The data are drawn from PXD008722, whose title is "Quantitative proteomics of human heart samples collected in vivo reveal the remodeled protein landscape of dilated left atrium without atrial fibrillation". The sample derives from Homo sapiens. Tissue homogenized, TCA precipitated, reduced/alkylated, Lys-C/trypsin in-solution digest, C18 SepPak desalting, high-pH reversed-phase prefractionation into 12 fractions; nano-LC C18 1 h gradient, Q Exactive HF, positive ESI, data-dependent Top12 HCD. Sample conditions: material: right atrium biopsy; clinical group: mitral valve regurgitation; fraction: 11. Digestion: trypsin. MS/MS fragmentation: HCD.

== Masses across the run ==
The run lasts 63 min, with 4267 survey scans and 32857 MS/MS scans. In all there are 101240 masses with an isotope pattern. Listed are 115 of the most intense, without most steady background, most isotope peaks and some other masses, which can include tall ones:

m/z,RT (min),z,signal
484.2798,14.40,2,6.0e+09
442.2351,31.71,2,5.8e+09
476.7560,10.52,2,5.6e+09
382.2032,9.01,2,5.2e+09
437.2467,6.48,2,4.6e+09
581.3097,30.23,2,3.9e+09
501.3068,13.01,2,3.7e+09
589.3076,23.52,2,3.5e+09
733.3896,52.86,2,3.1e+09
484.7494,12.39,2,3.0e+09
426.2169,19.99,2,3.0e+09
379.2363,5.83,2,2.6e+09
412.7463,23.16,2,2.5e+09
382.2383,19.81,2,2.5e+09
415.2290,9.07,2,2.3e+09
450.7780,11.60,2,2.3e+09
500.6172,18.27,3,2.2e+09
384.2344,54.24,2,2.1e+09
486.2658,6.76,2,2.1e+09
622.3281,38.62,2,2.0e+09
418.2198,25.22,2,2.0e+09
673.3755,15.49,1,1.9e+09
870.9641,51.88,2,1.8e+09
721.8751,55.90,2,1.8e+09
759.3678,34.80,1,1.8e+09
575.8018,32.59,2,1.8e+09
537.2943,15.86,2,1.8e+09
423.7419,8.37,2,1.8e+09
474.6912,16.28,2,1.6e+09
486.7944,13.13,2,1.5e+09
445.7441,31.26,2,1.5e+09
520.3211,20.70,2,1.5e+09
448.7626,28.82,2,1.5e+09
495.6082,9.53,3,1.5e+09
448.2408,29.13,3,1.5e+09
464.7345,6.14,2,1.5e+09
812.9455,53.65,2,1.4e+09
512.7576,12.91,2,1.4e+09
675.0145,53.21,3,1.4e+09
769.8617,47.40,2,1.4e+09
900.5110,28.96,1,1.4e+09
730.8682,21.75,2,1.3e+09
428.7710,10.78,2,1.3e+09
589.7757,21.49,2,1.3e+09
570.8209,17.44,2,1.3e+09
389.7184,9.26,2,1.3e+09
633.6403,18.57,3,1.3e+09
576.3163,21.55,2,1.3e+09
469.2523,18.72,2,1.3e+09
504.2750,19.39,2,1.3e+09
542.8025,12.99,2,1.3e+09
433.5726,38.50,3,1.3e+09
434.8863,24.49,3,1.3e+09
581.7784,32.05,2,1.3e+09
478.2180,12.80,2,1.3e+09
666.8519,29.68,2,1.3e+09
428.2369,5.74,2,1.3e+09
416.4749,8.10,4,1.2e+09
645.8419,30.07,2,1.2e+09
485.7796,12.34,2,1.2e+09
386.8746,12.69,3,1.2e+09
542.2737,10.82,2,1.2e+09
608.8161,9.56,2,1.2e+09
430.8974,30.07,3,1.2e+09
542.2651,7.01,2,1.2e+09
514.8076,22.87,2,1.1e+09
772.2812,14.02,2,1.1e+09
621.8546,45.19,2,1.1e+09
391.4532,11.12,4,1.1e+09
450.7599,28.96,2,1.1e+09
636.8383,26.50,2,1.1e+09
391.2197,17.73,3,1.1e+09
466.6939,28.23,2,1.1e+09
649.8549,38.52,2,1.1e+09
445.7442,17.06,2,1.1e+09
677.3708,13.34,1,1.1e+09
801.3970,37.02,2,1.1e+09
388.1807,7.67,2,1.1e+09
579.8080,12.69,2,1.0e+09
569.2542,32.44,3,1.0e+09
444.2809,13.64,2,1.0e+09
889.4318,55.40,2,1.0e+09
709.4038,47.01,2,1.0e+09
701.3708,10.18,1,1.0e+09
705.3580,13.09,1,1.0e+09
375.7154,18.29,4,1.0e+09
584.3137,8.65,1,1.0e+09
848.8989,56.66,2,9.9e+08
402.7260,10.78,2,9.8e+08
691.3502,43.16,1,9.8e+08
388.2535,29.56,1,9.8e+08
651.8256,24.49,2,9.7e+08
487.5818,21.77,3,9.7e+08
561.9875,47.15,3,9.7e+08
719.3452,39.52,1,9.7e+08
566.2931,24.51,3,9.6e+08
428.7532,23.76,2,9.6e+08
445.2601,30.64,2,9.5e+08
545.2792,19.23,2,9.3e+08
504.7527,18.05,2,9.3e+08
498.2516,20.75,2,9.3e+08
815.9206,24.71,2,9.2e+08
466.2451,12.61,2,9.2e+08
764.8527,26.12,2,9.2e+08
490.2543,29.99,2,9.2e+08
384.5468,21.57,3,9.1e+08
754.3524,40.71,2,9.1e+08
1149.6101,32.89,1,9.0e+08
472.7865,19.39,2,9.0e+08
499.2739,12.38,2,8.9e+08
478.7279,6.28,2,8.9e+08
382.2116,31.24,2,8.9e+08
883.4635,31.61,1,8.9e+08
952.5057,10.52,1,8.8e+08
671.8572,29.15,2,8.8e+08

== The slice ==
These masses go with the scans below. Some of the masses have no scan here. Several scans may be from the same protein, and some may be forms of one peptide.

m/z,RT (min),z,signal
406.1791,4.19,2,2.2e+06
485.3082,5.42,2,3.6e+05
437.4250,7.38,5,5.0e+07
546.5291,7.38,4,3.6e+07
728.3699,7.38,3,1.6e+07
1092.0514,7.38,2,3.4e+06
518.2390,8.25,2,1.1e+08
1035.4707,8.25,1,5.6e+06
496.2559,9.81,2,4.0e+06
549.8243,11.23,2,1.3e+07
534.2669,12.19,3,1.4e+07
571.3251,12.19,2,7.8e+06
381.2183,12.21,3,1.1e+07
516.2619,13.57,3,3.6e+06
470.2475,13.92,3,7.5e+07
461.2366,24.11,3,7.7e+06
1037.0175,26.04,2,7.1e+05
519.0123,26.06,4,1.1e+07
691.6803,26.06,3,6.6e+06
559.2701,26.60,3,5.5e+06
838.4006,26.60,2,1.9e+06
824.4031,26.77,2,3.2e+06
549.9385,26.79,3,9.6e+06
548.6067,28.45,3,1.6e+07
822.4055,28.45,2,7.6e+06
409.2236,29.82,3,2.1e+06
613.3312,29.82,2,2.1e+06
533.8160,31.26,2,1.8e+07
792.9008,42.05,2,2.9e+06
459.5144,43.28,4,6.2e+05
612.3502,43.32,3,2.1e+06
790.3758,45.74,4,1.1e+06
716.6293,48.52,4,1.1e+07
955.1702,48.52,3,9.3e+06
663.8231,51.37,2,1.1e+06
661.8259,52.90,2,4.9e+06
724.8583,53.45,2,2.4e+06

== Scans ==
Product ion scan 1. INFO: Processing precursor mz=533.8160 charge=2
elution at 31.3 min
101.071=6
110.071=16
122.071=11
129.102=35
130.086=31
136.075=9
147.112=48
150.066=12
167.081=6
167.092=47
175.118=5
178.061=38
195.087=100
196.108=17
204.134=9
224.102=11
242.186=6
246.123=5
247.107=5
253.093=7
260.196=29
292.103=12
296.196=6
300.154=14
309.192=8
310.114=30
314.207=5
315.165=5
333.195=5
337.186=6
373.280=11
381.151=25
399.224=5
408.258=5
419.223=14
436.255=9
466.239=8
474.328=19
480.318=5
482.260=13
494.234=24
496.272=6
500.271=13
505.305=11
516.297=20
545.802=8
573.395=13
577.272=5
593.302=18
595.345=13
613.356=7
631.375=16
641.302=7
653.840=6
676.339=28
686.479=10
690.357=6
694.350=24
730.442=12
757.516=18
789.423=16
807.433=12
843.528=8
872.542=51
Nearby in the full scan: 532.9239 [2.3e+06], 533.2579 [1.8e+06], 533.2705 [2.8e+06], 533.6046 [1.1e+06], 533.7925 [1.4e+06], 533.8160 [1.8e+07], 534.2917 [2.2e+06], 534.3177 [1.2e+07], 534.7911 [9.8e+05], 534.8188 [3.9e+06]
Shortlist:
1) GHDAIVTLLK: 0.99
Peaks accounted for:
b2: 195.09
y8: 872.54
y1: 147.11
a2: 167.09
y1-18: 129.10
y1-17: 130.09
b3: 310.11
y2: 260.20
b7-18: 676.34
b4: 381.15
b7: 694.35
b5: 494.23
y4: 474.33
y7: 757.52
b6: 593.30
imm(H): 110.07
b8-18: 789.42
int. DAI: 300.15
y5: 573.40
b8: 807.43
b3-18: 292.10
y9^2: 505.31
y3: 373.28
y6: 686.48
a5: 466.24
int. HD: 253.09
y2-18: 242.19
int. IVT-18: 296.20
int. DAIV: 399.22
int. IVT: 314.21

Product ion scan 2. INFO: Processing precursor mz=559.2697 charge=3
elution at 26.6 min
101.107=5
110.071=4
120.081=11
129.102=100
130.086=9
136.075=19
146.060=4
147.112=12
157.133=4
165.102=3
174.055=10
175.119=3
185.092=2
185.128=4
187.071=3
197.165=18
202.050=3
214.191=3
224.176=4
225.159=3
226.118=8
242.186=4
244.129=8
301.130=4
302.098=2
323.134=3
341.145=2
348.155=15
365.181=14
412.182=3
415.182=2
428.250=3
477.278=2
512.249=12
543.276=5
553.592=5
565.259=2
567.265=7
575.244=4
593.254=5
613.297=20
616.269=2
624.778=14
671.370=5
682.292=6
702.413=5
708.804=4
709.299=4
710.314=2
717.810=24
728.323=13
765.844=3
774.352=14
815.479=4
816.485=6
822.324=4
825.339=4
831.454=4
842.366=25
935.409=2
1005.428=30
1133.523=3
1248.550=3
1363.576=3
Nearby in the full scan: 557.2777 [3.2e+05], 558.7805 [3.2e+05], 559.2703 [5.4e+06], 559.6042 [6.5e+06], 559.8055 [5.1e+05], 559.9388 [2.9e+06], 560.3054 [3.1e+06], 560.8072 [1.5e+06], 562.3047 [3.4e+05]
Shortlist:
1) KIADDKYNDTFW[Dioxidation]K: 0.90
Peaks accounted for:
y1-18: 129.10
y7: 1005.43
y6: 842.37
y11^2: 717.81
y4: 613.30
imm(Y): 136.08
y2-17: 348.16
y2: 365.18
y9^2: 624.78
y12^2: 774.35
y5: 728.32
y1: 147.11
y3: 512.25
imm(F): 120.08
y1-17: 130.09
int. DK: 244.13
y8^2: 567.27
y10^2: 682.29
a1: 101.11
b6: 671.37
b5: 543.28
precursor-17^3: 553.59
int. IA-28: 157.13
int. IA: 185.13
y11-17^2: 709.30
y6-17: 825.34
b2: 242.19
y11-18^2: 708.80
b2-18: 224.18
y10: 1363.58
y8: 1133.52
b2-17: 225.16
y9: 1248.55
a2: 214.19
b4: 428.25
int. AD: 187.07
y12-17^2: 765.84
int. ADD: 302.10
y9-17^2: 616.27
y5-18: 710.31
int. IADD: 415.18

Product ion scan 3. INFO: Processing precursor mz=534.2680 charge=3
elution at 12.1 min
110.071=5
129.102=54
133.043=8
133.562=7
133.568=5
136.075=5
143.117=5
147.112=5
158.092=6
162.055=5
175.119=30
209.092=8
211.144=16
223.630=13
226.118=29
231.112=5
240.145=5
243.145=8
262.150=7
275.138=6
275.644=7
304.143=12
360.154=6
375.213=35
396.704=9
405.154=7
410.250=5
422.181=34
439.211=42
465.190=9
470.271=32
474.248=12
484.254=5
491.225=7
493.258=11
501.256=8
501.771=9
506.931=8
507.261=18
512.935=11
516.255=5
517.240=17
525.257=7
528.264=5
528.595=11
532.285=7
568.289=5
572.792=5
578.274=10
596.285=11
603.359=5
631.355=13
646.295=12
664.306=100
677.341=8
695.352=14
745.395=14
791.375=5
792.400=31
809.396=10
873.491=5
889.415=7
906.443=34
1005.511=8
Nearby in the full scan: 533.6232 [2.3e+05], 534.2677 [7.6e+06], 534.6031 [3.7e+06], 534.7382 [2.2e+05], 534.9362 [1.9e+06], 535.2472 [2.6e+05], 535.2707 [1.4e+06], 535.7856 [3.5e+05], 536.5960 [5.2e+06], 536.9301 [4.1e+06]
Shortlist:
1) RM[Dioxidation]YIVNKEIC[Carbamidomethyl]SR: 0.85
Peaks accounted for:
y5: 664.31
y7: 906.44
y3: 422.18
y6: 792.40
y1: 175.12
b5: 695.35
y5-18: 646.30
b4: 596.29
precursor-17^3: 528.60
b6: 809.40
b4-18: 578.27
y6^2: 396.70
b3-18: 465.19
int. NK: 243.15
imm(C(cam)): 133.04
b5-18: 677.34
y8: 1005.51
y2: 262.15
y3-17: 405.15
y7-17: 889.42
b8-17^2: 525.26
y1-17: 158.09
precursor-18^3: 528.26
a4: 568.29
imm(Y): 136.08

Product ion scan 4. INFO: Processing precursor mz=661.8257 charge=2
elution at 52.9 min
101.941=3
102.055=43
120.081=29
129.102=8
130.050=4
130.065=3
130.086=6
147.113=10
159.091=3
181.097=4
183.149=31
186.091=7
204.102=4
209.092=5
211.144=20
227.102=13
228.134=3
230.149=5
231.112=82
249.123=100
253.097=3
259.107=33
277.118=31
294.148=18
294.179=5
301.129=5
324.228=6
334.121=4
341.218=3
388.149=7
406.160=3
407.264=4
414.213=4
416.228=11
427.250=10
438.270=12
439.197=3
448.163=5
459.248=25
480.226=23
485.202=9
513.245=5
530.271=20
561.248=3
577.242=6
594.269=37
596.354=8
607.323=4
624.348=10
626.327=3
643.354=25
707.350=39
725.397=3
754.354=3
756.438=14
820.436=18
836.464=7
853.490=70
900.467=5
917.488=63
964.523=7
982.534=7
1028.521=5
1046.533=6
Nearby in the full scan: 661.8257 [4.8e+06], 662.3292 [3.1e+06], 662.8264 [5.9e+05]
Shortlist:
1) EFEPLLNWM[Oxidation]K: 0.99
Peaks accounted for:
a2: 249.12
y7-64: 853.49
y7: 917.49
a1: 102.06
y5: 707.35
y4: 594.27
b2-18: 259.11
int. PL-28: 183.15
b2: 277.12
imm(F): 120.08
y7^2: 459.25
y5-64: 643.35
y3: 480.23
y4-64: 530.27
int. PL: 211.14
y6: 820.44
y2: 294.15
y6-64: 756.44
int. EP: 227.10
int. PLLN: 438.27
y3-64: 416.23
y1: 147.11
int. PLLNW: 624.35
y7-64^2: 427.25
b4-18: 485.20
y1-18: 129.10
y8-64: 982.53
b3-18: 388.15
y4-17: 577.24
y8: 1046.53
y1-17: 130.09
int. PLL: 324.23
y8-18: 1028.52
int. NW: 301.13
int. NWM[Oxidation]: 448.16
y2-64: 230.15
y7-17: 900.47
int. EP-18: 209.09
int. WM[Oxidation]: 334.12
int. LNW: 414.21
int. LN: 228.13
b3: 406.16
imm(W): 159.09
int. LLN: 341.22
int. LNWM[Oxidation]: 561.25

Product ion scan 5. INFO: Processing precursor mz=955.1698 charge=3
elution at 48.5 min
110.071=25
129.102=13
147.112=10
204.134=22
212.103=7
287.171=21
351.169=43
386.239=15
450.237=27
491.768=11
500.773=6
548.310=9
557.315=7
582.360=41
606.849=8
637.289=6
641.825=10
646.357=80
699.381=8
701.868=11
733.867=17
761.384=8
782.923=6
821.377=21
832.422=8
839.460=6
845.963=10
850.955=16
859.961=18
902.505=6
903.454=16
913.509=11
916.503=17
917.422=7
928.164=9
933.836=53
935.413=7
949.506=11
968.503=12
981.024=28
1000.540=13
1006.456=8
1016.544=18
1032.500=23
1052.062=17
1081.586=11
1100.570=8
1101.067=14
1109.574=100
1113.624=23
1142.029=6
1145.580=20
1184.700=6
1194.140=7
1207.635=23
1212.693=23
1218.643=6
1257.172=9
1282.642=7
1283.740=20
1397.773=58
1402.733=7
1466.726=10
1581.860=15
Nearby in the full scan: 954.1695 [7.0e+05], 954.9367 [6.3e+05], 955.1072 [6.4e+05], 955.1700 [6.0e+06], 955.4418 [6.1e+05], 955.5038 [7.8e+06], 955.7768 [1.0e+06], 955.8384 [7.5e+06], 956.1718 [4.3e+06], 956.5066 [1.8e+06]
Shortlist:
1) VTDRNITLSLVANPSHLEAADPVVM[Oxidation]GK: 0.99
Peaks accounted for:
b21^2: 1109.57
y6: 646.36
b13: 1397.77
precursor-64^3: 933.84
y3: 351.17
y6-64: 582.36
b18^2: 981.02
y4: 450.24
imm(H): 110.07
b10: 1113.62
b23^2: 1207.64
y10: 1032.50
b11: 1212.69
y2: 204.13
y3-64: 287.17
y11: 1145.58
b12: 1283.74
b19^2: 1016.54
b16^2: 859.96
b17^2: 916.50
b20^2: 1052.06
y14^2: 733.87
b16-18^2: 850.96
y9: 903.45
b15: 1581.86
y4-64: 386.24
b21-17^2: 1101.07
y1-18: 129.10
b9: 1000.54
y10-64: 968.50
y11-64: 1081.59
b9-18^2: 491.77
y14-64^2: 701.87
b8: 913.51
y12^2: 641.83
y1: 147.11
y14: 1466.73
b10-18^2: 548.31
b24^2: 1257.17
b11^2: 606.85
y8: 832.42
b6: 699.38
y7: 761.38
b21-18^2: 1100.57
y12: 1282.64
y14-64: 1402.73
int. NP: 212.10
b10^2: 557.32
y9-64: 839.46
b15-17^2: 782.92
y12-64: 1218.64
b9^2: 500.77
a11: 1184.70

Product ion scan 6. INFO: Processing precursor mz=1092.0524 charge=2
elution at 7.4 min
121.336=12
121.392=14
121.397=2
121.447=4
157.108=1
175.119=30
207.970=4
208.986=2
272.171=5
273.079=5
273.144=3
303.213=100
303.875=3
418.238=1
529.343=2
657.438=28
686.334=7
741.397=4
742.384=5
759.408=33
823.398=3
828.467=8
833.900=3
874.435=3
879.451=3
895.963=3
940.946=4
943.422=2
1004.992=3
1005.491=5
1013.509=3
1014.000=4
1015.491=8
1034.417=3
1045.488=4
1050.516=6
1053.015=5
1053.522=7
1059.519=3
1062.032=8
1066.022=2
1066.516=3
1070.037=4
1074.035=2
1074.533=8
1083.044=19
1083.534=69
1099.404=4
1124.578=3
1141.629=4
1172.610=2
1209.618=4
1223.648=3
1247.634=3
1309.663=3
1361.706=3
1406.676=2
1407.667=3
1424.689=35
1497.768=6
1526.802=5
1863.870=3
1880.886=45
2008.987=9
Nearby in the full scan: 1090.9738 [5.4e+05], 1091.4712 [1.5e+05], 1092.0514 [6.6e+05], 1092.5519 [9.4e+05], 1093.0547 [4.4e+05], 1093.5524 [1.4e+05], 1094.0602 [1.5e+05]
Shortlist:
1) GTFSHRHHVLHDQNVDKR: 0.99
Peaks accounted for:
y2: 303.21
precursor-17^2: 1083.53
b16: 1880.89
b12: 1424.69
y6: 759.41
y1: 175.12
precursor-18^2: 1083.04
b17: 2008.99
b6: 686.33
y12: 1497.77
y6-17: 742.38
b17^2 M+1: 1005.49
b16^2: 940.95
y6-18: 741.40
b9: 1059.52
b11: 1309.66
y9: 1124.58
b12-17: 1407.67
b17^2: 1004.99
b16-17: 1863.87
y7: 874.44
b7: 823.40
y14^2: 895.96
y10: 1223.65
b14^2: 833.90
b12-18: 1406.68
b10: 1172.61
b8-17: 943.42
y3: 418.24
y1-18: 157.11

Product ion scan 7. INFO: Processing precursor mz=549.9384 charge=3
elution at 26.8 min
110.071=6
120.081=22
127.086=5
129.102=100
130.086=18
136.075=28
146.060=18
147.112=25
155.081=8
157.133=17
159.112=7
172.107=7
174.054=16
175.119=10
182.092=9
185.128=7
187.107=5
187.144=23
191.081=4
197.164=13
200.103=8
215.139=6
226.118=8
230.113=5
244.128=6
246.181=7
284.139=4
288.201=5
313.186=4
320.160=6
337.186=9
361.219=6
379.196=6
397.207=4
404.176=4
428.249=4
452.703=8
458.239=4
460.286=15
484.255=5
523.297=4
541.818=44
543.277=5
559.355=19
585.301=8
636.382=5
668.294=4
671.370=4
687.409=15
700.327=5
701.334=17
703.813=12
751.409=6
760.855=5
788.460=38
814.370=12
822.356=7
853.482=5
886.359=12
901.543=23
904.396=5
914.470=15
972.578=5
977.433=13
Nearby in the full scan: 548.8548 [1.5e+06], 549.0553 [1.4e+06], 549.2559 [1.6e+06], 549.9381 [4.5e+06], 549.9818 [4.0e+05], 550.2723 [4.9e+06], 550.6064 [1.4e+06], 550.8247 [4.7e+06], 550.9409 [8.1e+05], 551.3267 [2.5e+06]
Relative to scan 2, this peptide measures about 27.99 Da lighter. Recurring here: that scan's b4, b5, b6 and y1. Moved by the same mass: scan 2's y2 to 337.19, y3 to 484.26, y4 to 585.30, y5 to 700.33, y6 to 814.37.
Shortlist:
1) KIADDKYNDTFW[Trp->Kynurenin]K: 0.90
Peaks accounted for:
y1-18: 129.10
imm(Y): 136.08
y1: 147.11
imm(F): 120.08
y1-17: 130.09
y7: 977.43
y11^2: 703.81
y6: 814.37
y2: 337.19
y4: 585.30
y2-17: 320.16
y5: 700.33
y3: 484.26
b5: 543.28
b6: 671.37
b4: 428.25
y10^2: 668.29

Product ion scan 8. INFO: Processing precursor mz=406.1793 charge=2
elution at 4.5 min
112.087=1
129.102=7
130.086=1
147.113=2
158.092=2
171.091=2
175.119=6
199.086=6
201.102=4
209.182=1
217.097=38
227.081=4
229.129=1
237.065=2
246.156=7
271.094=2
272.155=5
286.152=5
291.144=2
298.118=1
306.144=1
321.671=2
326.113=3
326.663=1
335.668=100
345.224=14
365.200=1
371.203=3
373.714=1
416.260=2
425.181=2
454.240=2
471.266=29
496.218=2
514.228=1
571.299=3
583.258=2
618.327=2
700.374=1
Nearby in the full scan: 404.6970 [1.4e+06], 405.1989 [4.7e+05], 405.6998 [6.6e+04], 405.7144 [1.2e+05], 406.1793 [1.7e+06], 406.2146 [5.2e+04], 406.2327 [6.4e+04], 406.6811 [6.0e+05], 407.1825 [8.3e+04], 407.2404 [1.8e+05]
Shortlist: unassigned

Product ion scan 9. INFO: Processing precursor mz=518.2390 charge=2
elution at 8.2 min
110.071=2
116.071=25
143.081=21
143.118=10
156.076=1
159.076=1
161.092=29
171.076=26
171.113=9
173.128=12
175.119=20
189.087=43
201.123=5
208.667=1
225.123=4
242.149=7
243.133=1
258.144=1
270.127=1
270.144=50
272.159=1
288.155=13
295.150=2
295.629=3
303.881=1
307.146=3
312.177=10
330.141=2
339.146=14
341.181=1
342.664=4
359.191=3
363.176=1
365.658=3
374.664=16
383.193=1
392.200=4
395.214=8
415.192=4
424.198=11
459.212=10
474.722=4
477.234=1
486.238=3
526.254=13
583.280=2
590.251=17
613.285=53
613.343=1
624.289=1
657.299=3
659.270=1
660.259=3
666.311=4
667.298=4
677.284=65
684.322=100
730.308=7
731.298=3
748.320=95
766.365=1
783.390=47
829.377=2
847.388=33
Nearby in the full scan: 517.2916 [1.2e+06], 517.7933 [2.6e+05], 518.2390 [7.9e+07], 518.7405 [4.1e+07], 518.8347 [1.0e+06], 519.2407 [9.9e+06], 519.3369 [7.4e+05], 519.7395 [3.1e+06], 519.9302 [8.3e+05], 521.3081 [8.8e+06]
Shortlist:
1) STVASMM[Oxidation]HR: 0.98
Peaks accounted for:
y6-64: 684.32
y6: 748.32
y5: 677.28
y5-64: 613.29
b3-18: 270.14
y7-64: 783.39
b2: 189.09
y7: 847.39
a2: 161.09
b2-18: 171.08
y1: 175.12
y4: 590.25
y6^2: 374.66
y5^2: 339.15
y4-64: 526.25
b3: 288.16
int. TV-28: 173.13
y7^2: 424.20
y2: 312.18
int. VA-28: 143.12
y3: 459.21
int. VA: 171.11
y3-64: 395.21
y6-18: 730.31
int. TV: 201.12
y7-64^2: 392.20
y8^2: 474.72
y7-18^2: 415.19
y6-64^2: 342.66
y4^2: 295.63
y6-17: 731.30
precursor-64^2: 486.24
y6-18^2: 365.66
b4: 359.19
y5-17: 660.26
y5-64^2: 307.15
y7-18: 829.38
y5-18^2: 330.14
y2-17: 295.15
imm(H): 110.07
b4-18: 341.18
y5-18: 659.27
int. AS: 159.08
int. VAS: 258.14
int. TVA: 272.16

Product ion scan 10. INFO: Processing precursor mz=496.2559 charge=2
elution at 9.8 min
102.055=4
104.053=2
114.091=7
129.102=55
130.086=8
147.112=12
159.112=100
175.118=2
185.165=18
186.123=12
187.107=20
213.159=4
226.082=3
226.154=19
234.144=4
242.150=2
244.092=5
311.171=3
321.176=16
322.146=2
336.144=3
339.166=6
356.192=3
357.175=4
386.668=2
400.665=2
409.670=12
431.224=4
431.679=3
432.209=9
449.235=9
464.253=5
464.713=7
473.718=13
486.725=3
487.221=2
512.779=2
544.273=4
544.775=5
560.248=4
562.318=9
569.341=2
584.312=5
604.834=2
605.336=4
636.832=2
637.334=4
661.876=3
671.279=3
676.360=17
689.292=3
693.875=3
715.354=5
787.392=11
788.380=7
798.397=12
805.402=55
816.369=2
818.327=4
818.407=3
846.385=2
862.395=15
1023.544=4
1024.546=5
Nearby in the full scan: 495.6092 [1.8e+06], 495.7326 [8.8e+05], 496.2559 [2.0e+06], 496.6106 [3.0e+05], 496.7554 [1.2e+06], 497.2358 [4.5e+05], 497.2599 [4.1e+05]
Shortlist:
1) SVENLQSSK: 0.99
Peaks accounted for:
a2: 159.11
y7: 805.40
y1-18: 129.10
b2: 187.11
y6: 676.36
y3: 321.18
y1: 147.11
y7-18: 787.39
y5: 562.32
y4-17: 432.21
y4: 449.24
y1-17: 130.09
y7-17: 788.38
int. ENL-18: 339.17
int. EN: 244.09
y2: 234.14
imm(E): 102.06
y4-18: 431.22
int. ENL: 357.18
int. EN-18: 226.08
int. NLQ: 356.19
int. LQ: 242.15

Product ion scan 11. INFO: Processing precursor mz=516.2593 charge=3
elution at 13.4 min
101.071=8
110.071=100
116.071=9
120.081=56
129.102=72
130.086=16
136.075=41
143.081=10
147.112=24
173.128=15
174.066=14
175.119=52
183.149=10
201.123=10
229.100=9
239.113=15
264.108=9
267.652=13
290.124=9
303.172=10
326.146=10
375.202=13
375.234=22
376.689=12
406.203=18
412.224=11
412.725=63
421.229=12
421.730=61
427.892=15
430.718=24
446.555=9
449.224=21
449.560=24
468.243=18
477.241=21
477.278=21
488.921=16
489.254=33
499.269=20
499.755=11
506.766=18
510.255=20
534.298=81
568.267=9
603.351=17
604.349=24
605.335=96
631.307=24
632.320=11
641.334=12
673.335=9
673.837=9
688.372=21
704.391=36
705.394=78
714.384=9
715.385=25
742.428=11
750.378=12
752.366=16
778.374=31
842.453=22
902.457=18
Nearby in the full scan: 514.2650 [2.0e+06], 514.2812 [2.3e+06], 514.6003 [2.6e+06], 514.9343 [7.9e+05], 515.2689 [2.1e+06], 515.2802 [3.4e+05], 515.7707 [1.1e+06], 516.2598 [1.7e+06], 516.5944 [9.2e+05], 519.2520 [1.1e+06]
Shortlist:
1) QDKIYFM[Oxidation]AGSSRK: 0.90
Peaks accounted for:
y6: 605.34
y5: 534.30
y1-18: 129.10
imm(F): 120.08
imm(Y): 136.08
b6-17: 778.37
b5-17: 631.31
y1: 147.11
y7-64: 688.37
y4: 477.28
precursor-18^3: 510.26
b4-17: 468.24
y7: 752.37
y1-17: 130.09
y5^2: 267.65
y7^2: 376.69
y6^2: 303.17
a1: 101.07

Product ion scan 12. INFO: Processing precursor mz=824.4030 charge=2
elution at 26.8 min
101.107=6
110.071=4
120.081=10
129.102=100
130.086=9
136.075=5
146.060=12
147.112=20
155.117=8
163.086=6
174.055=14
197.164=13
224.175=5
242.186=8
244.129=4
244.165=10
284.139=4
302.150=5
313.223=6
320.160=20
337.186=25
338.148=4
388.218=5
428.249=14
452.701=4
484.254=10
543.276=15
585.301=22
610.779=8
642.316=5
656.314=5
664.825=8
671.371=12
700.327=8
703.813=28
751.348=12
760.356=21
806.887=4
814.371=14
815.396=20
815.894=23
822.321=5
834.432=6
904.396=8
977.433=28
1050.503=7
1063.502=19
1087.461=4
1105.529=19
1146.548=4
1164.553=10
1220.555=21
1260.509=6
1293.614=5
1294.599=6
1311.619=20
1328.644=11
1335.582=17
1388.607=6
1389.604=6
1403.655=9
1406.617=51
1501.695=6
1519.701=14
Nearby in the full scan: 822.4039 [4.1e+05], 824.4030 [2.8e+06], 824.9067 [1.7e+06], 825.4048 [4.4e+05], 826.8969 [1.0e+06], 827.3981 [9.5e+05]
The same neutral mass as scan 7, in a different charge state and at about the same time. Shared peaks include scan 7's y1, y2, y3, y4, y5, y6, y7 and y11^2.
Shortlist:
1) KIADDKYNDTFW[Trp->Kynurenin]K: 0.90
Peaks accounted for:
y1-18: 129.10
y11: 1406.62
y11^2: 703.81
y7: 977.43
y2: 337.19
precursor-17^2: 815.89
y4: 585.30
y12^2: 760.36
y9: 1220.56
precursor-18^2: 815.40
b11: 1311.62
y2-17: 320.16
y1: 147.11
y8: 1105.53
b9: 1063.50
y10: 1335.58
b5: 543.28
y6: 814.37
y12: 1519.70
b4: 428.25
b12^2: 751.35
b6: 671.37
y3: 484.25
imm(F): 120.08
b10: 1164.55
y1-17: 130.09
b2: 242.19
y9^2: 610.78
y5: 700.33
b7: 834.43
y11-17: 1389.60
b12: 1501.70
y11-18: 1388.61
b3: 313.22
b11-17: 1294.60
a1: 101.11
b2-18: 224.18
imm(Y): 136.08
b11^2: 656.31
b11-18: 1293.61
int. DK: 244.13
int. FW[Trp->Kynurenin]: 338.15
b10-18: 1146.55

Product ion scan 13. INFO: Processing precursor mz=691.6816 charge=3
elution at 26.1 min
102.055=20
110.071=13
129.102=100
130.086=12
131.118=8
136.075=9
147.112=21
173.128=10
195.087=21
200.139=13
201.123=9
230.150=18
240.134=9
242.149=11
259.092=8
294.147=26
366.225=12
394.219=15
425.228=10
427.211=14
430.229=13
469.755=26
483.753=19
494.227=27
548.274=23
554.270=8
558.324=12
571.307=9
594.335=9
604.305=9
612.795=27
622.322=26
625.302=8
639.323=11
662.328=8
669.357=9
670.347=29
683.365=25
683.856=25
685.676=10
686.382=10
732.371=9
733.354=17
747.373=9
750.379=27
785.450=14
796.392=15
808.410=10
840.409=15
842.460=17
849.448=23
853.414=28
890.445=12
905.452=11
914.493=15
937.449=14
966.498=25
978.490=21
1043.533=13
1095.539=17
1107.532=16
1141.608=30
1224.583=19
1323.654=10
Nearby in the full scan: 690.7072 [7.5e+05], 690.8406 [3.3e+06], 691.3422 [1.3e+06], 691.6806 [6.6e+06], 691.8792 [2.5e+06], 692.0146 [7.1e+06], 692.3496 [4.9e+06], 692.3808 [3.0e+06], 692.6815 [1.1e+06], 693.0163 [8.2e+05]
Shortlist:
1) AKGHSLSDGLEEVQKAEM[Oxidation]K: 0.99
Peaks accounted for:
y1-18: 129.10
precursor-64^3: 670.35
b9: 853.41
y4: 494.23
y6: 750.38
b12^2: 612.80
y2: 294.15
y5: 622.32
b10: 966.50
b11^2: 548.27
y7: 849.45
y8: 978.49
int. GH: 195.09
y1: 147.11
imm(E): 102.06
b12: 1224.58
b10^2: 483.75
y2-64: 230.15
y6-17: 733.35
b11: 1095.54
y9: 1107.53
b4: 394.22
b8: 796.39
y15^2: 840.41
y8-64: 914.49
y17^2: 937.45
y7-64: 785.45
b9^2: 427.21
imm(H): 110.07
b2: 200.14
y4-64: 430.23
y9-64: 1043.53
y1-17: 130.09
y5-64: 558.32
a4: 366.23
b17^2: 890.45
y11^2: 639.32
y17-64^2: 905.45
y6-64: 686.38
precursor-18^3: 685.68
y15-64^2: 808.41
int. SL-28: 173.13
y7^2: 425.23
b13: 1323.65
y6-18: 732.37
b6: 594.34
b3-17: 240.13
int. SL: 201.12
y5-18: 604.31
y17^3: 625.30
y9^2: 554.27
int. EE: 259.09
b13^2: 662.33

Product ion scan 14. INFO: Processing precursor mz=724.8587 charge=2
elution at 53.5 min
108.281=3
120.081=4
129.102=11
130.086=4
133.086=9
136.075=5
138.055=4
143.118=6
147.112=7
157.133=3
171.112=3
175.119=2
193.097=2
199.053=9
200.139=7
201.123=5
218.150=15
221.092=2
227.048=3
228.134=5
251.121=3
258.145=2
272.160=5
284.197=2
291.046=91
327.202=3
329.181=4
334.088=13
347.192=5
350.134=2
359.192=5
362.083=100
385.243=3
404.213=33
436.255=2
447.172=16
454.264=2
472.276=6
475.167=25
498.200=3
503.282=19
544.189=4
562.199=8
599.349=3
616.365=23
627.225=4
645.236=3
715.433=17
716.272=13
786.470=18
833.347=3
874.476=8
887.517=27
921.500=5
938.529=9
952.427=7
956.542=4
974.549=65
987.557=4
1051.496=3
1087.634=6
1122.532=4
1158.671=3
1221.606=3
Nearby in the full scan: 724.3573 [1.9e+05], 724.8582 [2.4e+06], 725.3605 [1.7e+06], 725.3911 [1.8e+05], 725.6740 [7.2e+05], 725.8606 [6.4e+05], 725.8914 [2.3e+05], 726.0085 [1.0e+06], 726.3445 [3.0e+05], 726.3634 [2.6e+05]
Shortlist:
1) C[Pyro-carbamidomethyl]M[Oxidation]ALSTAVLVGEAK: 0.90
Peaks accounted for:
b3: 362.08
b2: 291.05
y10: 974.55
y4: 404.21
y9: 887.52
b4: 475.17
y6: 616.37
y5: 503.28
y8: 786.47
y7: 715.43
a4: 447.17
y2: 218.15
a3: 334.09
b7-18: 716.27
y1-18: 129.10
b5: 562.20
y1: 147.11
y2-18: 200.14
int. AV-28: 143.12
y11: 1087.63
int. STAV: 359.19
y2-17: 201.12
int. ALS: 272.16
y3: 347.19
y3-18: 329.18
b5-18: 544.19
y1-17: 130.09
y10-18: 956.54
b2-64: 227.05
int. AV: 171.11
b6-18: 645.24
int. TAVL: 385.24
b8: 833.35
y12: 1158.67
b5-64: 498.20
int. AVL: 284.20

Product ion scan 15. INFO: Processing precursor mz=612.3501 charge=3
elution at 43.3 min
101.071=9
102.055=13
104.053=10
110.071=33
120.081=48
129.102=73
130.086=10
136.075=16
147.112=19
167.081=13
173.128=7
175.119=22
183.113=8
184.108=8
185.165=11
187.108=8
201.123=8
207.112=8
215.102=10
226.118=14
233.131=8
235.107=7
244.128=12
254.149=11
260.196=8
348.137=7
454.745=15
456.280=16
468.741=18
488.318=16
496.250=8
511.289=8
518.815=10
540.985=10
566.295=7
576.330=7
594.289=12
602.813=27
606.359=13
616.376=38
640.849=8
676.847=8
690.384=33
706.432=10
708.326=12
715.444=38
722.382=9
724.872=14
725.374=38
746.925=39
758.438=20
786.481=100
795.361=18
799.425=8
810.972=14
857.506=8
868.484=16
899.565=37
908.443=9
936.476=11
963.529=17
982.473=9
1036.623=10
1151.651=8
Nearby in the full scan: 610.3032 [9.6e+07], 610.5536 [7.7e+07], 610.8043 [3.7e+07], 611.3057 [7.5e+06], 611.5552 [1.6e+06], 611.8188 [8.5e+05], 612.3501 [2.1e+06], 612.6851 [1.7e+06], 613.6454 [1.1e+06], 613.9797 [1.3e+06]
Shortlist:
1) VDKLVEDHLAVQSLIR: 0.99
Peaks accounted for:
y7: 786.48
y13^2: 746.93
y6: 715.44
y5: 616.38
y8: 899.57
y12^2: 690.38
imm(H): 110.07
y1: 175.12
b8^2: 468.74
y4: 488.32
y15^2: 868.48
b4: 456.28
y14^2: 810.97
imm(E): 102.06
int. DK: 244.13
b8: 936.48
y9: 1036.62
y9^2: 518.82
y14^3: 540.99
b2: 215.10
imm(Q): 101.07
int. SL-18: 183.11
a2: 187.11
y11^2: 640.85
int. SL: 201.12
b7: 799.43
y10: 1151.65
int. SL-28: 173.13
y10^2: 576.33

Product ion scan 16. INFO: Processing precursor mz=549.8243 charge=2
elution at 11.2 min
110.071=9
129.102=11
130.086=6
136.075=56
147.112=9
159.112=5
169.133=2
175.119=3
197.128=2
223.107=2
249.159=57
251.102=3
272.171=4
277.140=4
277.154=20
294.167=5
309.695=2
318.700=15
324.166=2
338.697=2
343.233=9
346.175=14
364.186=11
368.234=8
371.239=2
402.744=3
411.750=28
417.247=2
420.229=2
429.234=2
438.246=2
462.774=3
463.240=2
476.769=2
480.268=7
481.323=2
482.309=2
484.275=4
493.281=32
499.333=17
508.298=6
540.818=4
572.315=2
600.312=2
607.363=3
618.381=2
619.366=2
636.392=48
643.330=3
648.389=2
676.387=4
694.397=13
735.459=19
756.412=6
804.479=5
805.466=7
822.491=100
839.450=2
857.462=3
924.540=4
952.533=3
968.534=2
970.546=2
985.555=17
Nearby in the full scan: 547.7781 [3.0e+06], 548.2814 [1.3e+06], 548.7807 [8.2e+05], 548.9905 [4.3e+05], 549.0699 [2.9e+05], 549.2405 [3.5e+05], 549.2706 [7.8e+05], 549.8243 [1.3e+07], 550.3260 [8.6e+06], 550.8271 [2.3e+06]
Shortlist:
1) LYSVHRPVK: 0.99
Peaks accounted for:
y7: 822.49
a2: 249.16
imm(Y): 136.08
y5: 636.39
y8^2: 493.28
y7^2: 411.75
b2: 277.15
y6: 735.46
y8: 985.56
y4: 499.33
y5^2: 318.70
b3-18: 346.18
y1-18: 129.10
b3: 364.19
y3: 343.23
y1: 147.11
imm(H): 110.07
y6^2: 368.23
int. SVHR: 480.27
y7-17: 805.47
y1-17: 130.09
b6: 756.41
int. HR: 294.17
y7-18: 804.48
y8-18^2: 484.28
precursor-18^2: 540.82
a8: 924.54
int. YS: 251.10
y7-18^2: 402.74
b8: 952.53
a5: 572.32
b8^2: 476.77
int. PV-28: 169.13
y5-17: 619.37
int. YS-28: 223.11
y8-17: 968.53
int. PV: 197.13
b5: 600.31
y4-18: 481.32
int. SVH: 324.17
y4-17: 482.31

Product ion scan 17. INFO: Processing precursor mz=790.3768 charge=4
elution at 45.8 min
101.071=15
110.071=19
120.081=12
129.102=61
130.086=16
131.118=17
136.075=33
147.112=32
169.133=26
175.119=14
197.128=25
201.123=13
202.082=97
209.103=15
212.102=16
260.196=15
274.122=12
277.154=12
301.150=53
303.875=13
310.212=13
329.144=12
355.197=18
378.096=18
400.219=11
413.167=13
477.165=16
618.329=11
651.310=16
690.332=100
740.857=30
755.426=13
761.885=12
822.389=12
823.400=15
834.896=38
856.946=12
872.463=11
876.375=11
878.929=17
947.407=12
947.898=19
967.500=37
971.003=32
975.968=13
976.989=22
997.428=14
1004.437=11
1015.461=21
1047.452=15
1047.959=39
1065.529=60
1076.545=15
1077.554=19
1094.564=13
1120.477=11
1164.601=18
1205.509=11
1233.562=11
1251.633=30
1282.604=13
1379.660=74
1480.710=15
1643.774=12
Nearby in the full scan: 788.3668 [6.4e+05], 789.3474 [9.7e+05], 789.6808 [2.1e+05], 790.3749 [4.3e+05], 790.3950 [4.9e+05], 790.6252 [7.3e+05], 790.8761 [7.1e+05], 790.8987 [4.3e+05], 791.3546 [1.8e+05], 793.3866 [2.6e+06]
Shortlist:
1) SNVVDDM[Oxidation]VQSNPVLYTPGEEPDHC[Carbamidomethyl]VVIK at M+1: 0.99
Peaks accounted for:
y12^2: 690.33
b2: 202.08
y12: 1379.66
y1-18: 129.10
b3: 301.15
y8: 967.50
imm(Y): 136.08
y1: 147.11
y13^2: 740.86
int. PV-28: 169.13
int. PV: 197.13
y17^2: 976.99
imm(H): 110.07
int. DDM[Oxidation]: 378.10
y15^2: 878.93
y1-17: 130.09
int. VDDM[Oxidation]: 477.17
int. NP: 212.10
y2: 260.20
imm(Q): 101.07
y13: 1480.71
y6: 755.43
y11: 1282.60
int. PVL: 310.21
int. PGEE: 413.17
y14: 1643.77
y14^2: 822.39
int. LY: 277.15
b4: 400.22
b11: 1205.51
b8: 876.38
b9: 1004.44

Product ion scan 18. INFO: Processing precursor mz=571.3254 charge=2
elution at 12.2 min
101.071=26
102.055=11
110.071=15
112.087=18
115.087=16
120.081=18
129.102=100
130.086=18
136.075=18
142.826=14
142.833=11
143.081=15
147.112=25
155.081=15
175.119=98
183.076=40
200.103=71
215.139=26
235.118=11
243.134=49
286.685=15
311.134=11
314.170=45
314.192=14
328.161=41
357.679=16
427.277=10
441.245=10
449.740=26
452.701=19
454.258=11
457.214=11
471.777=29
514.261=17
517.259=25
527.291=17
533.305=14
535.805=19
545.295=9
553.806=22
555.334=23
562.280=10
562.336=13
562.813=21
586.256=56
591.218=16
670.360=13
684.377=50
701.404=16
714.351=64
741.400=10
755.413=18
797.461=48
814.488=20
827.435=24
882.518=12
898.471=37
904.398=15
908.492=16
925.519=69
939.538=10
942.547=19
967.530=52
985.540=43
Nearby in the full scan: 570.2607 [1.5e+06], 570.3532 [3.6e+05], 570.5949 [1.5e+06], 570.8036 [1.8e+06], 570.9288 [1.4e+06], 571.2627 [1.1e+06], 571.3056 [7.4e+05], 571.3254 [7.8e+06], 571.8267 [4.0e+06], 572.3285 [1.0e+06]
Shortlist:
1) AQQLEQIRR: 0.99
Peaks accounted for:
y1: 175.12
b2: 200.10
y7-17: 925.52
b8: 967.53
y5-17: 684.38
int. LE: 243.13
y6-17: 797.46
b3: 328.16
b2-17: 183.08
y7^2: 471.78
imm(Q): 101.07
int. LE-28: 215.14
y4-17: 555.33
precursor-17^2: 562.81
y6: 814.49
y8^2: 535.81
y7: 942.55
imm(R-17): 112.09
y8-17^2: 527.29
y5: 701.40
y4^2: 286.69
y2-17: 314.19
b3-17: 311.13
imm(E): 102.06
a8: 939.54
y3-17: 427.28
b4: 441.25

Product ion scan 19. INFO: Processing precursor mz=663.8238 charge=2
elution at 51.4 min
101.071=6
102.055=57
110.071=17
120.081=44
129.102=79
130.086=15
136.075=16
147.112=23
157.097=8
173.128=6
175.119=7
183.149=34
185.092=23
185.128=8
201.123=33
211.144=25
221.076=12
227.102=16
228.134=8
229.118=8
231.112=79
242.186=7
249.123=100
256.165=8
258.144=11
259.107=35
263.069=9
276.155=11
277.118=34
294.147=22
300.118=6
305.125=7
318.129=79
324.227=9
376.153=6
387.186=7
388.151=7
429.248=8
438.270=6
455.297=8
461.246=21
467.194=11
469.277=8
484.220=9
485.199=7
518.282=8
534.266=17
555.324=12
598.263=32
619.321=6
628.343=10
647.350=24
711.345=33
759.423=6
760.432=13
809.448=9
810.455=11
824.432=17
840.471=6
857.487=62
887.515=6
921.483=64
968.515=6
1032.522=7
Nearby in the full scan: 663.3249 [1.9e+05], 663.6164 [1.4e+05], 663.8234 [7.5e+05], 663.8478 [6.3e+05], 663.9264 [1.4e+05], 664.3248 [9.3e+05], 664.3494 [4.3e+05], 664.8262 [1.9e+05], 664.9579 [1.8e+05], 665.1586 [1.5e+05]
Relative to scan 4, the neutral mass is about 4.00 Da heavier. Shared peaks include scan 4's b2, y1 and y2. Shifted by that mass: that scan's y3 to 484.22, y4 to 598.26, y5 to 711.35, y6 to 824.43, y7 to 921.48.
Shortlist:
1) EFEPLLNW[Trp->Kynurenin]M[Oxidation]K: 0.90
Peaks accounted for:
a2: 249.12
y1-18: 129.10
y7: 921.48
y7-64: 857.49
a1: 102.06
imm(F): 120.08
b2-18: 259.11
int. PL-28: 183.15
b2: 277.12
y5: 711.35
y4: 598.26
int. PL: 211.14
y5-64: 647.35
y1: 147.11
y2: 294.15
y7^2: 461.25
y4-64: 534.27
y6: 824.43
int. EP: 227.10
y1-17: 130.09
y6-64: 760.43
y3-17: 467.19
int. PLLNW[Trp->Kynurenin]: 628.34
y3: 484.22
int. PLL: 324.23
y7-64^2: 429.25
int. LN: 228.13
int. NW[Trp->Kynurenin]: 305.13
b4-18: 485.20
y8-18: 1032.52
b3-18: 388.15
int. PLLN: 438.27

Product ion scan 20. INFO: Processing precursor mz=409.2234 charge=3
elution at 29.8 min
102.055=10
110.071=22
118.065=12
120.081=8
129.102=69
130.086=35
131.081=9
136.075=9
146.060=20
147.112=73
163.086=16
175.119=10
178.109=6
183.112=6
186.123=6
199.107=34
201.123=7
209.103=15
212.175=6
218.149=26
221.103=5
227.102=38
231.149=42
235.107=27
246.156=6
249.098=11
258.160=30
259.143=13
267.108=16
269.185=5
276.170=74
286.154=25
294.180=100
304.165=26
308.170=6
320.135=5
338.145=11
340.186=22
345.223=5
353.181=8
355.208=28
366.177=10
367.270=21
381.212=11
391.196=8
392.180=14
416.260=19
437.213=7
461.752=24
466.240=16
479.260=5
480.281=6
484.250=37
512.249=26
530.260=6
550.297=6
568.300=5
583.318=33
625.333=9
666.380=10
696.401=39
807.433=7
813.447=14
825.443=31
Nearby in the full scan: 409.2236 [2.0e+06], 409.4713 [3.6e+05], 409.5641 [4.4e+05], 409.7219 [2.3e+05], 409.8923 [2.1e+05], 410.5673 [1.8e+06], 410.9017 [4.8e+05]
Shortlist:
1) W[Trp->Kynurenin]LPELVEHAK: 0.90
Peaks accounted for:
a2: 276.17
y1: 147.11
y1-18: 129.10
y6: 696.40
int. PE: 227.10
y4: 484.25
y1-17: 130.09
int. PE-28: 199.11
y5: 583.32
y7: 825.44
y3: 355.21
y2: 218.15
b2: 304.17
b4-18: 512.25
b2-18: 286.15
y8^2: 461.75
imm(H): 110.07
int. LPE: 340.19
y4-18: 466.24
int. EH: 267.11
a1: 163.09
int. HA: 209.10
int. EHA: 338.15
int. EH-18: 249.10
imm(E): 102.06
int. VEH: 366.18
b5-18: 625.33
y2-17: 201.12
y7-18: 807.43
int. VEHA: 437.21
y3^2: 178.11
b4: 530.26
y8^3: 308.17
int. EHA-18: 320.14
int. PELVE: 568.30
int. LVEH: 479.26

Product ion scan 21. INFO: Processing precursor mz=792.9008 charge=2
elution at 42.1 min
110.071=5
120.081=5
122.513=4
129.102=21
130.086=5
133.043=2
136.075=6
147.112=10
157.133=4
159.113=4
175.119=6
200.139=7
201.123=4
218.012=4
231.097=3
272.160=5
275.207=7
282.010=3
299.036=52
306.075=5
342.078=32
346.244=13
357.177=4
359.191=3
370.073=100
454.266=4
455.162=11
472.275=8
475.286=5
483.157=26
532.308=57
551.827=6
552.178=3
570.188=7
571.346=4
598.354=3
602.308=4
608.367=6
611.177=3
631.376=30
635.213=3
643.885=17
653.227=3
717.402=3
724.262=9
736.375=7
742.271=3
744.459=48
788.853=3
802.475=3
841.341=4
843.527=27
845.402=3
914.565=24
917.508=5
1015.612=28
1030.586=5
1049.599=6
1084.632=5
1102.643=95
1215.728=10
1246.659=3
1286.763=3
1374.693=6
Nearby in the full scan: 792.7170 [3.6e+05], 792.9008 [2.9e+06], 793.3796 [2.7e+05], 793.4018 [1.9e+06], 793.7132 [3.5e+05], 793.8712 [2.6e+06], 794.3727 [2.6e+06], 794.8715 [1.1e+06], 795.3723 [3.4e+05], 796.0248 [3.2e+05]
Shortlist:
1) C[Trioxidation]M[Oxidation]ALSTAVLVGEAKK: 0.90
Peaks accounted for:
b3: 370.07
y11: 1102.64
y5: 532.31
b2: 299.04
y7: 744.46
a3: 342.08
y6: 631.38
y10: 1015.61
y8: 843.53
b4: 483.16
y9: 914.57
y1-18: 129.10
y13^2: 643.89
y3: 346.24
a4: 455.16
y12: 1215.73
y1: 147.11
b7-18: 724.26
int. AK: 200.14
b5: 570.19
y2: 275.21
y11^2: 551.83
y12^2: 608.37
b14-64: 1374.69
y1-17: 130.09
b3-64: 306.08
y11-18: 1084.63
int. ALS: 272.16
y4: 475.29
b8: 841.34
int. LS: 201.12
int. VGEA: 357.18
b5-18: 552.18
y13: 1286.76
b6-18: 653.23
int. STAV: 359.19
b7: 742.27
y14^2: 717.40

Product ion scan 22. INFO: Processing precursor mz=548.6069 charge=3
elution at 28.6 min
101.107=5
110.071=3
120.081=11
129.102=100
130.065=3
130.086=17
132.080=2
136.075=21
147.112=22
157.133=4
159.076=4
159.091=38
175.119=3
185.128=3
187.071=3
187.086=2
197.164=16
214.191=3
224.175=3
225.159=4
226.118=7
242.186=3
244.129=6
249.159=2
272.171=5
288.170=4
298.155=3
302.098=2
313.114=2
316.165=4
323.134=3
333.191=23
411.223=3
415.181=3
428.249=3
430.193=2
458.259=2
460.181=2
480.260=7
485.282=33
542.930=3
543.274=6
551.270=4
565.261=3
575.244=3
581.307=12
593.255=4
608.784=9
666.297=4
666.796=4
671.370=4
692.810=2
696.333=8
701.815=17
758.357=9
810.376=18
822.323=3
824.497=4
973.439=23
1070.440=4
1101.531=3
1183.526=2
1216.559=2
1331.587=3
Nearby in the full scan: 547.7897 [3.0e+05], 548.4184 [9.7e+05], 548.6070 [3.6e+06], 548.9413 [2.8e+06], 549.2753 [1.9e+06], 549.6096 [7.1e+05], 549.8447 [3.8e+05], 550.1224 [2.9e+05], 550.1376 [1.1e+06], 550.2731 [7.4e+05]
Compared with scan 12, this peptide measures about 3.99 Da lighter. The peaks in common include that scan's b2, b4, b5, b6 and y1. Shifted by that mass: that scan's y2 to 333.19, y3 to 480.26, y4 to 581.31, y5 to 696.33, y6 to 810.38.
Shortlist:
1) KIADDKYNDTFWK: 0.99
Peaks accounted for:
y1-18: 129.10
imm(W): 159.09
y2: 333.19
y7: 973.44
y1: 147.11
imm(Y): 136.08
y6: 810.38
y11^2: 701.82
y1-17: 130.09
y4: 581.31
imm(F): 120.08
y9^2: 608.78
y12^2: 758.36
y5: 696.33
y3: 480.26
b5: 543.27
int. DK: 244.13
a1: 101.11
y8^2: 551.27
int. AD-28: 159.08
y2-17: 316.17
y10^2 M+1: 666.80
b6: 671.37
y10^2: 666.30
b2-17: 225.16
int. IA-28: 157.13
b4: 428.25
int. IA: 185.13
b2: 242.19
b2-18: 224.18
precursor-17^3: 542.93
int. AD: 187.07
y10: 1331.59
int. IADD: 415.18
a2: 214.19
y8: 1101.53
b4-17: 411.22
int. ADDK: 430.19
y9: 1216.56
int. ADD: 302.10
y11-18^2: 692.81

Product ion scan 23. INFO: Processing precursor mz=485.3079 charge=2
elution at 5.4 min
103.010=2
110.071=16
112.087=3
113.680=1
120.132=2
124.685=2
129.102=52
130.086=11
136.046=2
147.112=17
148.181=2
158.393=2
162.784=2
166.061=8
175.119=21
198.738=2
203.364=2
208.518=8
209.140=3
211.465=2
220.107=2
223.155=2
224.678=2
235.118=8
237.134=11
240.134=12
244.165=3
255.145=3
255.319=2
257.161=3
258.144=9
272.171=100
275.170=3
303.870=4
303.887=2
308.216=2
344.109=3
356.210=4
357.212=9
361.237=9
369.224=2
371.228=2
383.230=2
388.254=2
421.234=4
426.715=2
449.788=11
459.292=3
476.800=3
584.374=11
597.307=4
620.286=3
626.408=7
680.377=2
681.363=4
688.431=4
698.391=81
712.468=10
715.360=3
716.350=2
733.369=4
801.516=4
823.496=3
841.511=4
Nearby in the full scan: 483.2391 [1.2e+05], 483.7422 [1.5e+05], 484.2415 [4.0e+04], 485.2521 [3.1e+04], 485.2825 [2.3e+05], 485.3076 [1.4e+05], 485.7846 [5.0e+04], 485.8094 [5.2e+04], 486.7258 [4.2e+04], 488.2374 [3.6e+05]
Shortlist:
1) KQ[Deamidated]KPVLQK: 0.99
Peaks accounted for:
y1-18: 129.10
y1: 147.11
b2-18: 240.13
y1-17: 130.09
y5: 584.37
y6: 712.47
b2: 258.14
y7: 841.51
y2: 275.17
y2-18: 257.16
b7: 823.50
y4^2: 244.17
y3: 388.25
y3-17: 371.23

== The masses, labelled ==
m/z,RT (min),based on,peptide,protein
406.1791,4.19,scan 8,unlabelled,-
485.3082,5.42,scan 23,KQ[Deamidated]KPVLQK,OGDH
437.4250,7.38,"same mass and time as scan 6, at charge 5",GTFSHRHHVLHDQNVDKR,OGDH
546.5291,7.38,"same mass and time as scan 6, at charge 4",GTFSHRHHVLHDQNVDKR,OGDH
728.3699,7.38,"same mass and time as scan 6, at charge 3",GTFSHRHHVLHDQNVDKR,OGDH
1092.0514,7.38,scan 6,GTFSHRHHVLHDQNVDKR,OGDH
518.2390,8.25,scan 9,STVASMM[Oxidation]HR,CAMK2B (or a close relative)
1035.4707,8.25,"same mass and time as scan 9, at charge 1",STVASMM[Oxidation]HR,CAMK2B (or a close relative)
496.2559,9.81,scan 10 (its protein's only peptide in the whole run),SVENLQSSK,NOS3 (rests on one peptide)
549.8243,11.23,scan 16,LYSVHRPVK,MFAP5
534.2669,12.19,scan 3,RM[Dioxidation]YIVNKEIC[Carbamidomethyl]SR,MFAP5
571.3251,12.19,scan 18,AQQLEQIRR,ISYNA1
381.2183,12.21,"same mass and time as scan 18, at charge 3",AQQLEQIRR,ISYNA1
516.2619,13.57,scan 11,QDKIYFM[Oxidation]AGSSRK,HSP90B1
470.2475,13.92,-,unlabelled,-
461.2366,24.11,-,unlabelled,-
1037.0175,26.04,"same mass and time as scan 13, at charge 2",AKGHSLSDGLEEVQKAEM[Oxidation]K,MTX2
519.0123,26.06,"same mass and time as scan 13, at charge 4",AKGHSLSDGLEEVQKAEM[Oxidation]K,MTX2
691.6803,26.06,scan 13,AKGHSLSDGLEEVQKAEM[Oxidation]K,MTX2
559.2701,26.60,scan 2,KIADDKYNDTFW[Dioxidation]K,HSP90B1
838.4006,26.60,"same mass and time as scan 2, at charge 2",KIADDKYNDTFW[Dioxidation]K,HSP90B1
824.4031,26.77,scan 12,KIADDKYNDTFW[Trp->Kynurenin]K,HSP90B1
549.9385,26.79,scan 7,KIADDKYNDTFW[Trp->Kynurenin]K,HSP90B1
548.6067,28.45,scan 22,KIADDKYNDTFWK,HSP90B1
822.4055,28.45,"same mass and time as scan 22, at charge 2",KIADDKYNDTFWK,HSP90B1
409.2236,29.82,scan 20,W[Trp->Kynurenin]LPELVEHAK,ALDH6A1
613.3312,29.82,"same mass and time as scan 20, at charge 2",W[Trp->Kynurenin]LPELVEHAK,ALDH6A1
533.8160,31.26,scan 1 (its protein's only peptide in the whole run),GHDAIVTLLK,TNNI3K (rests on one peptide)
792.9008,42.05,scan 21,C[Trioxidation]M[Oxidation]ALSTAVLVGEAKK,ALDH6A1
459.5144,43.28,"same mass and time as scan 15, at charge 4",VDKLVEDHLAVQSLIR,OGDH
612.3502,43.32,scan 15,VDKLVEDHLAVQSLIR,OGDH
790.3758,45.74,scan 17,SNVVDDM[Oxidation]VQSNPVLYTPGEEPDHC[Carbamidomethyl]VVIK at M+1,ISYNA1
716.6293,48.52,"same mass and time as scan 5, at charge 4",VTDRNITLSLVANPSHLEAADPVVM[Oxidation]GK,OGDH
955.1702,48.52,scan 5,VTDRNITLSLVANPSHLEAADPVVM[Oxidation]GK,OGDH
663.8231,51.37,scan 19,EFEPLLNW[Trp->Kynurenin]M[Oxidation]K,HSP90B1
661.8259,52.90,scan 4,EFEPLLNWM[Oxidation]K,HSP90B1
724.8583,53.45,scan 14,C[Pyro-carbamidomethyl]M[Oxidation]ALSTAVLVGEAK,ALDH6A1

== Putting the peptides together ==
- Scans 2, 4, 7, 11, 12, 19 and 22: 3 peptides of Endoplasmin (HSP90B1, P14625). These scans cover residues 474-486, 535-547 and 614-623 of its 803 residues.
- Scans 3 and 16: 2 peptides of Microfibrillar-associated protein 5 (MFAP5, Q13361). These scans cover residues 94-102 and 115-126 of its 173 residues.
- Scans 5, 6, 15 and 23: 4 peptides of 2-oxoglutarate dehydrogenase complex component E1 (OGDH, Q02218). These scans cover residues 120-135, 361-387, 532-539 and 681-698 of its 1023 residues.
- Scans 14, 20 and 21: 3 peptides of Methylmalonate-semialdehyde/malonate-semialdehyde dehydrogenase [acylating], mitochondrial (ALDH6A1, Q02252). These scans cover residues 317-341 of its 535 residues.
- Scans 17 and 18: 2 peptides of Inositol-3-phosphate synthase 1 (ISYNA1, Q9NPH2). These scans cover residues 201-209 and 357-384 of its 558 residues.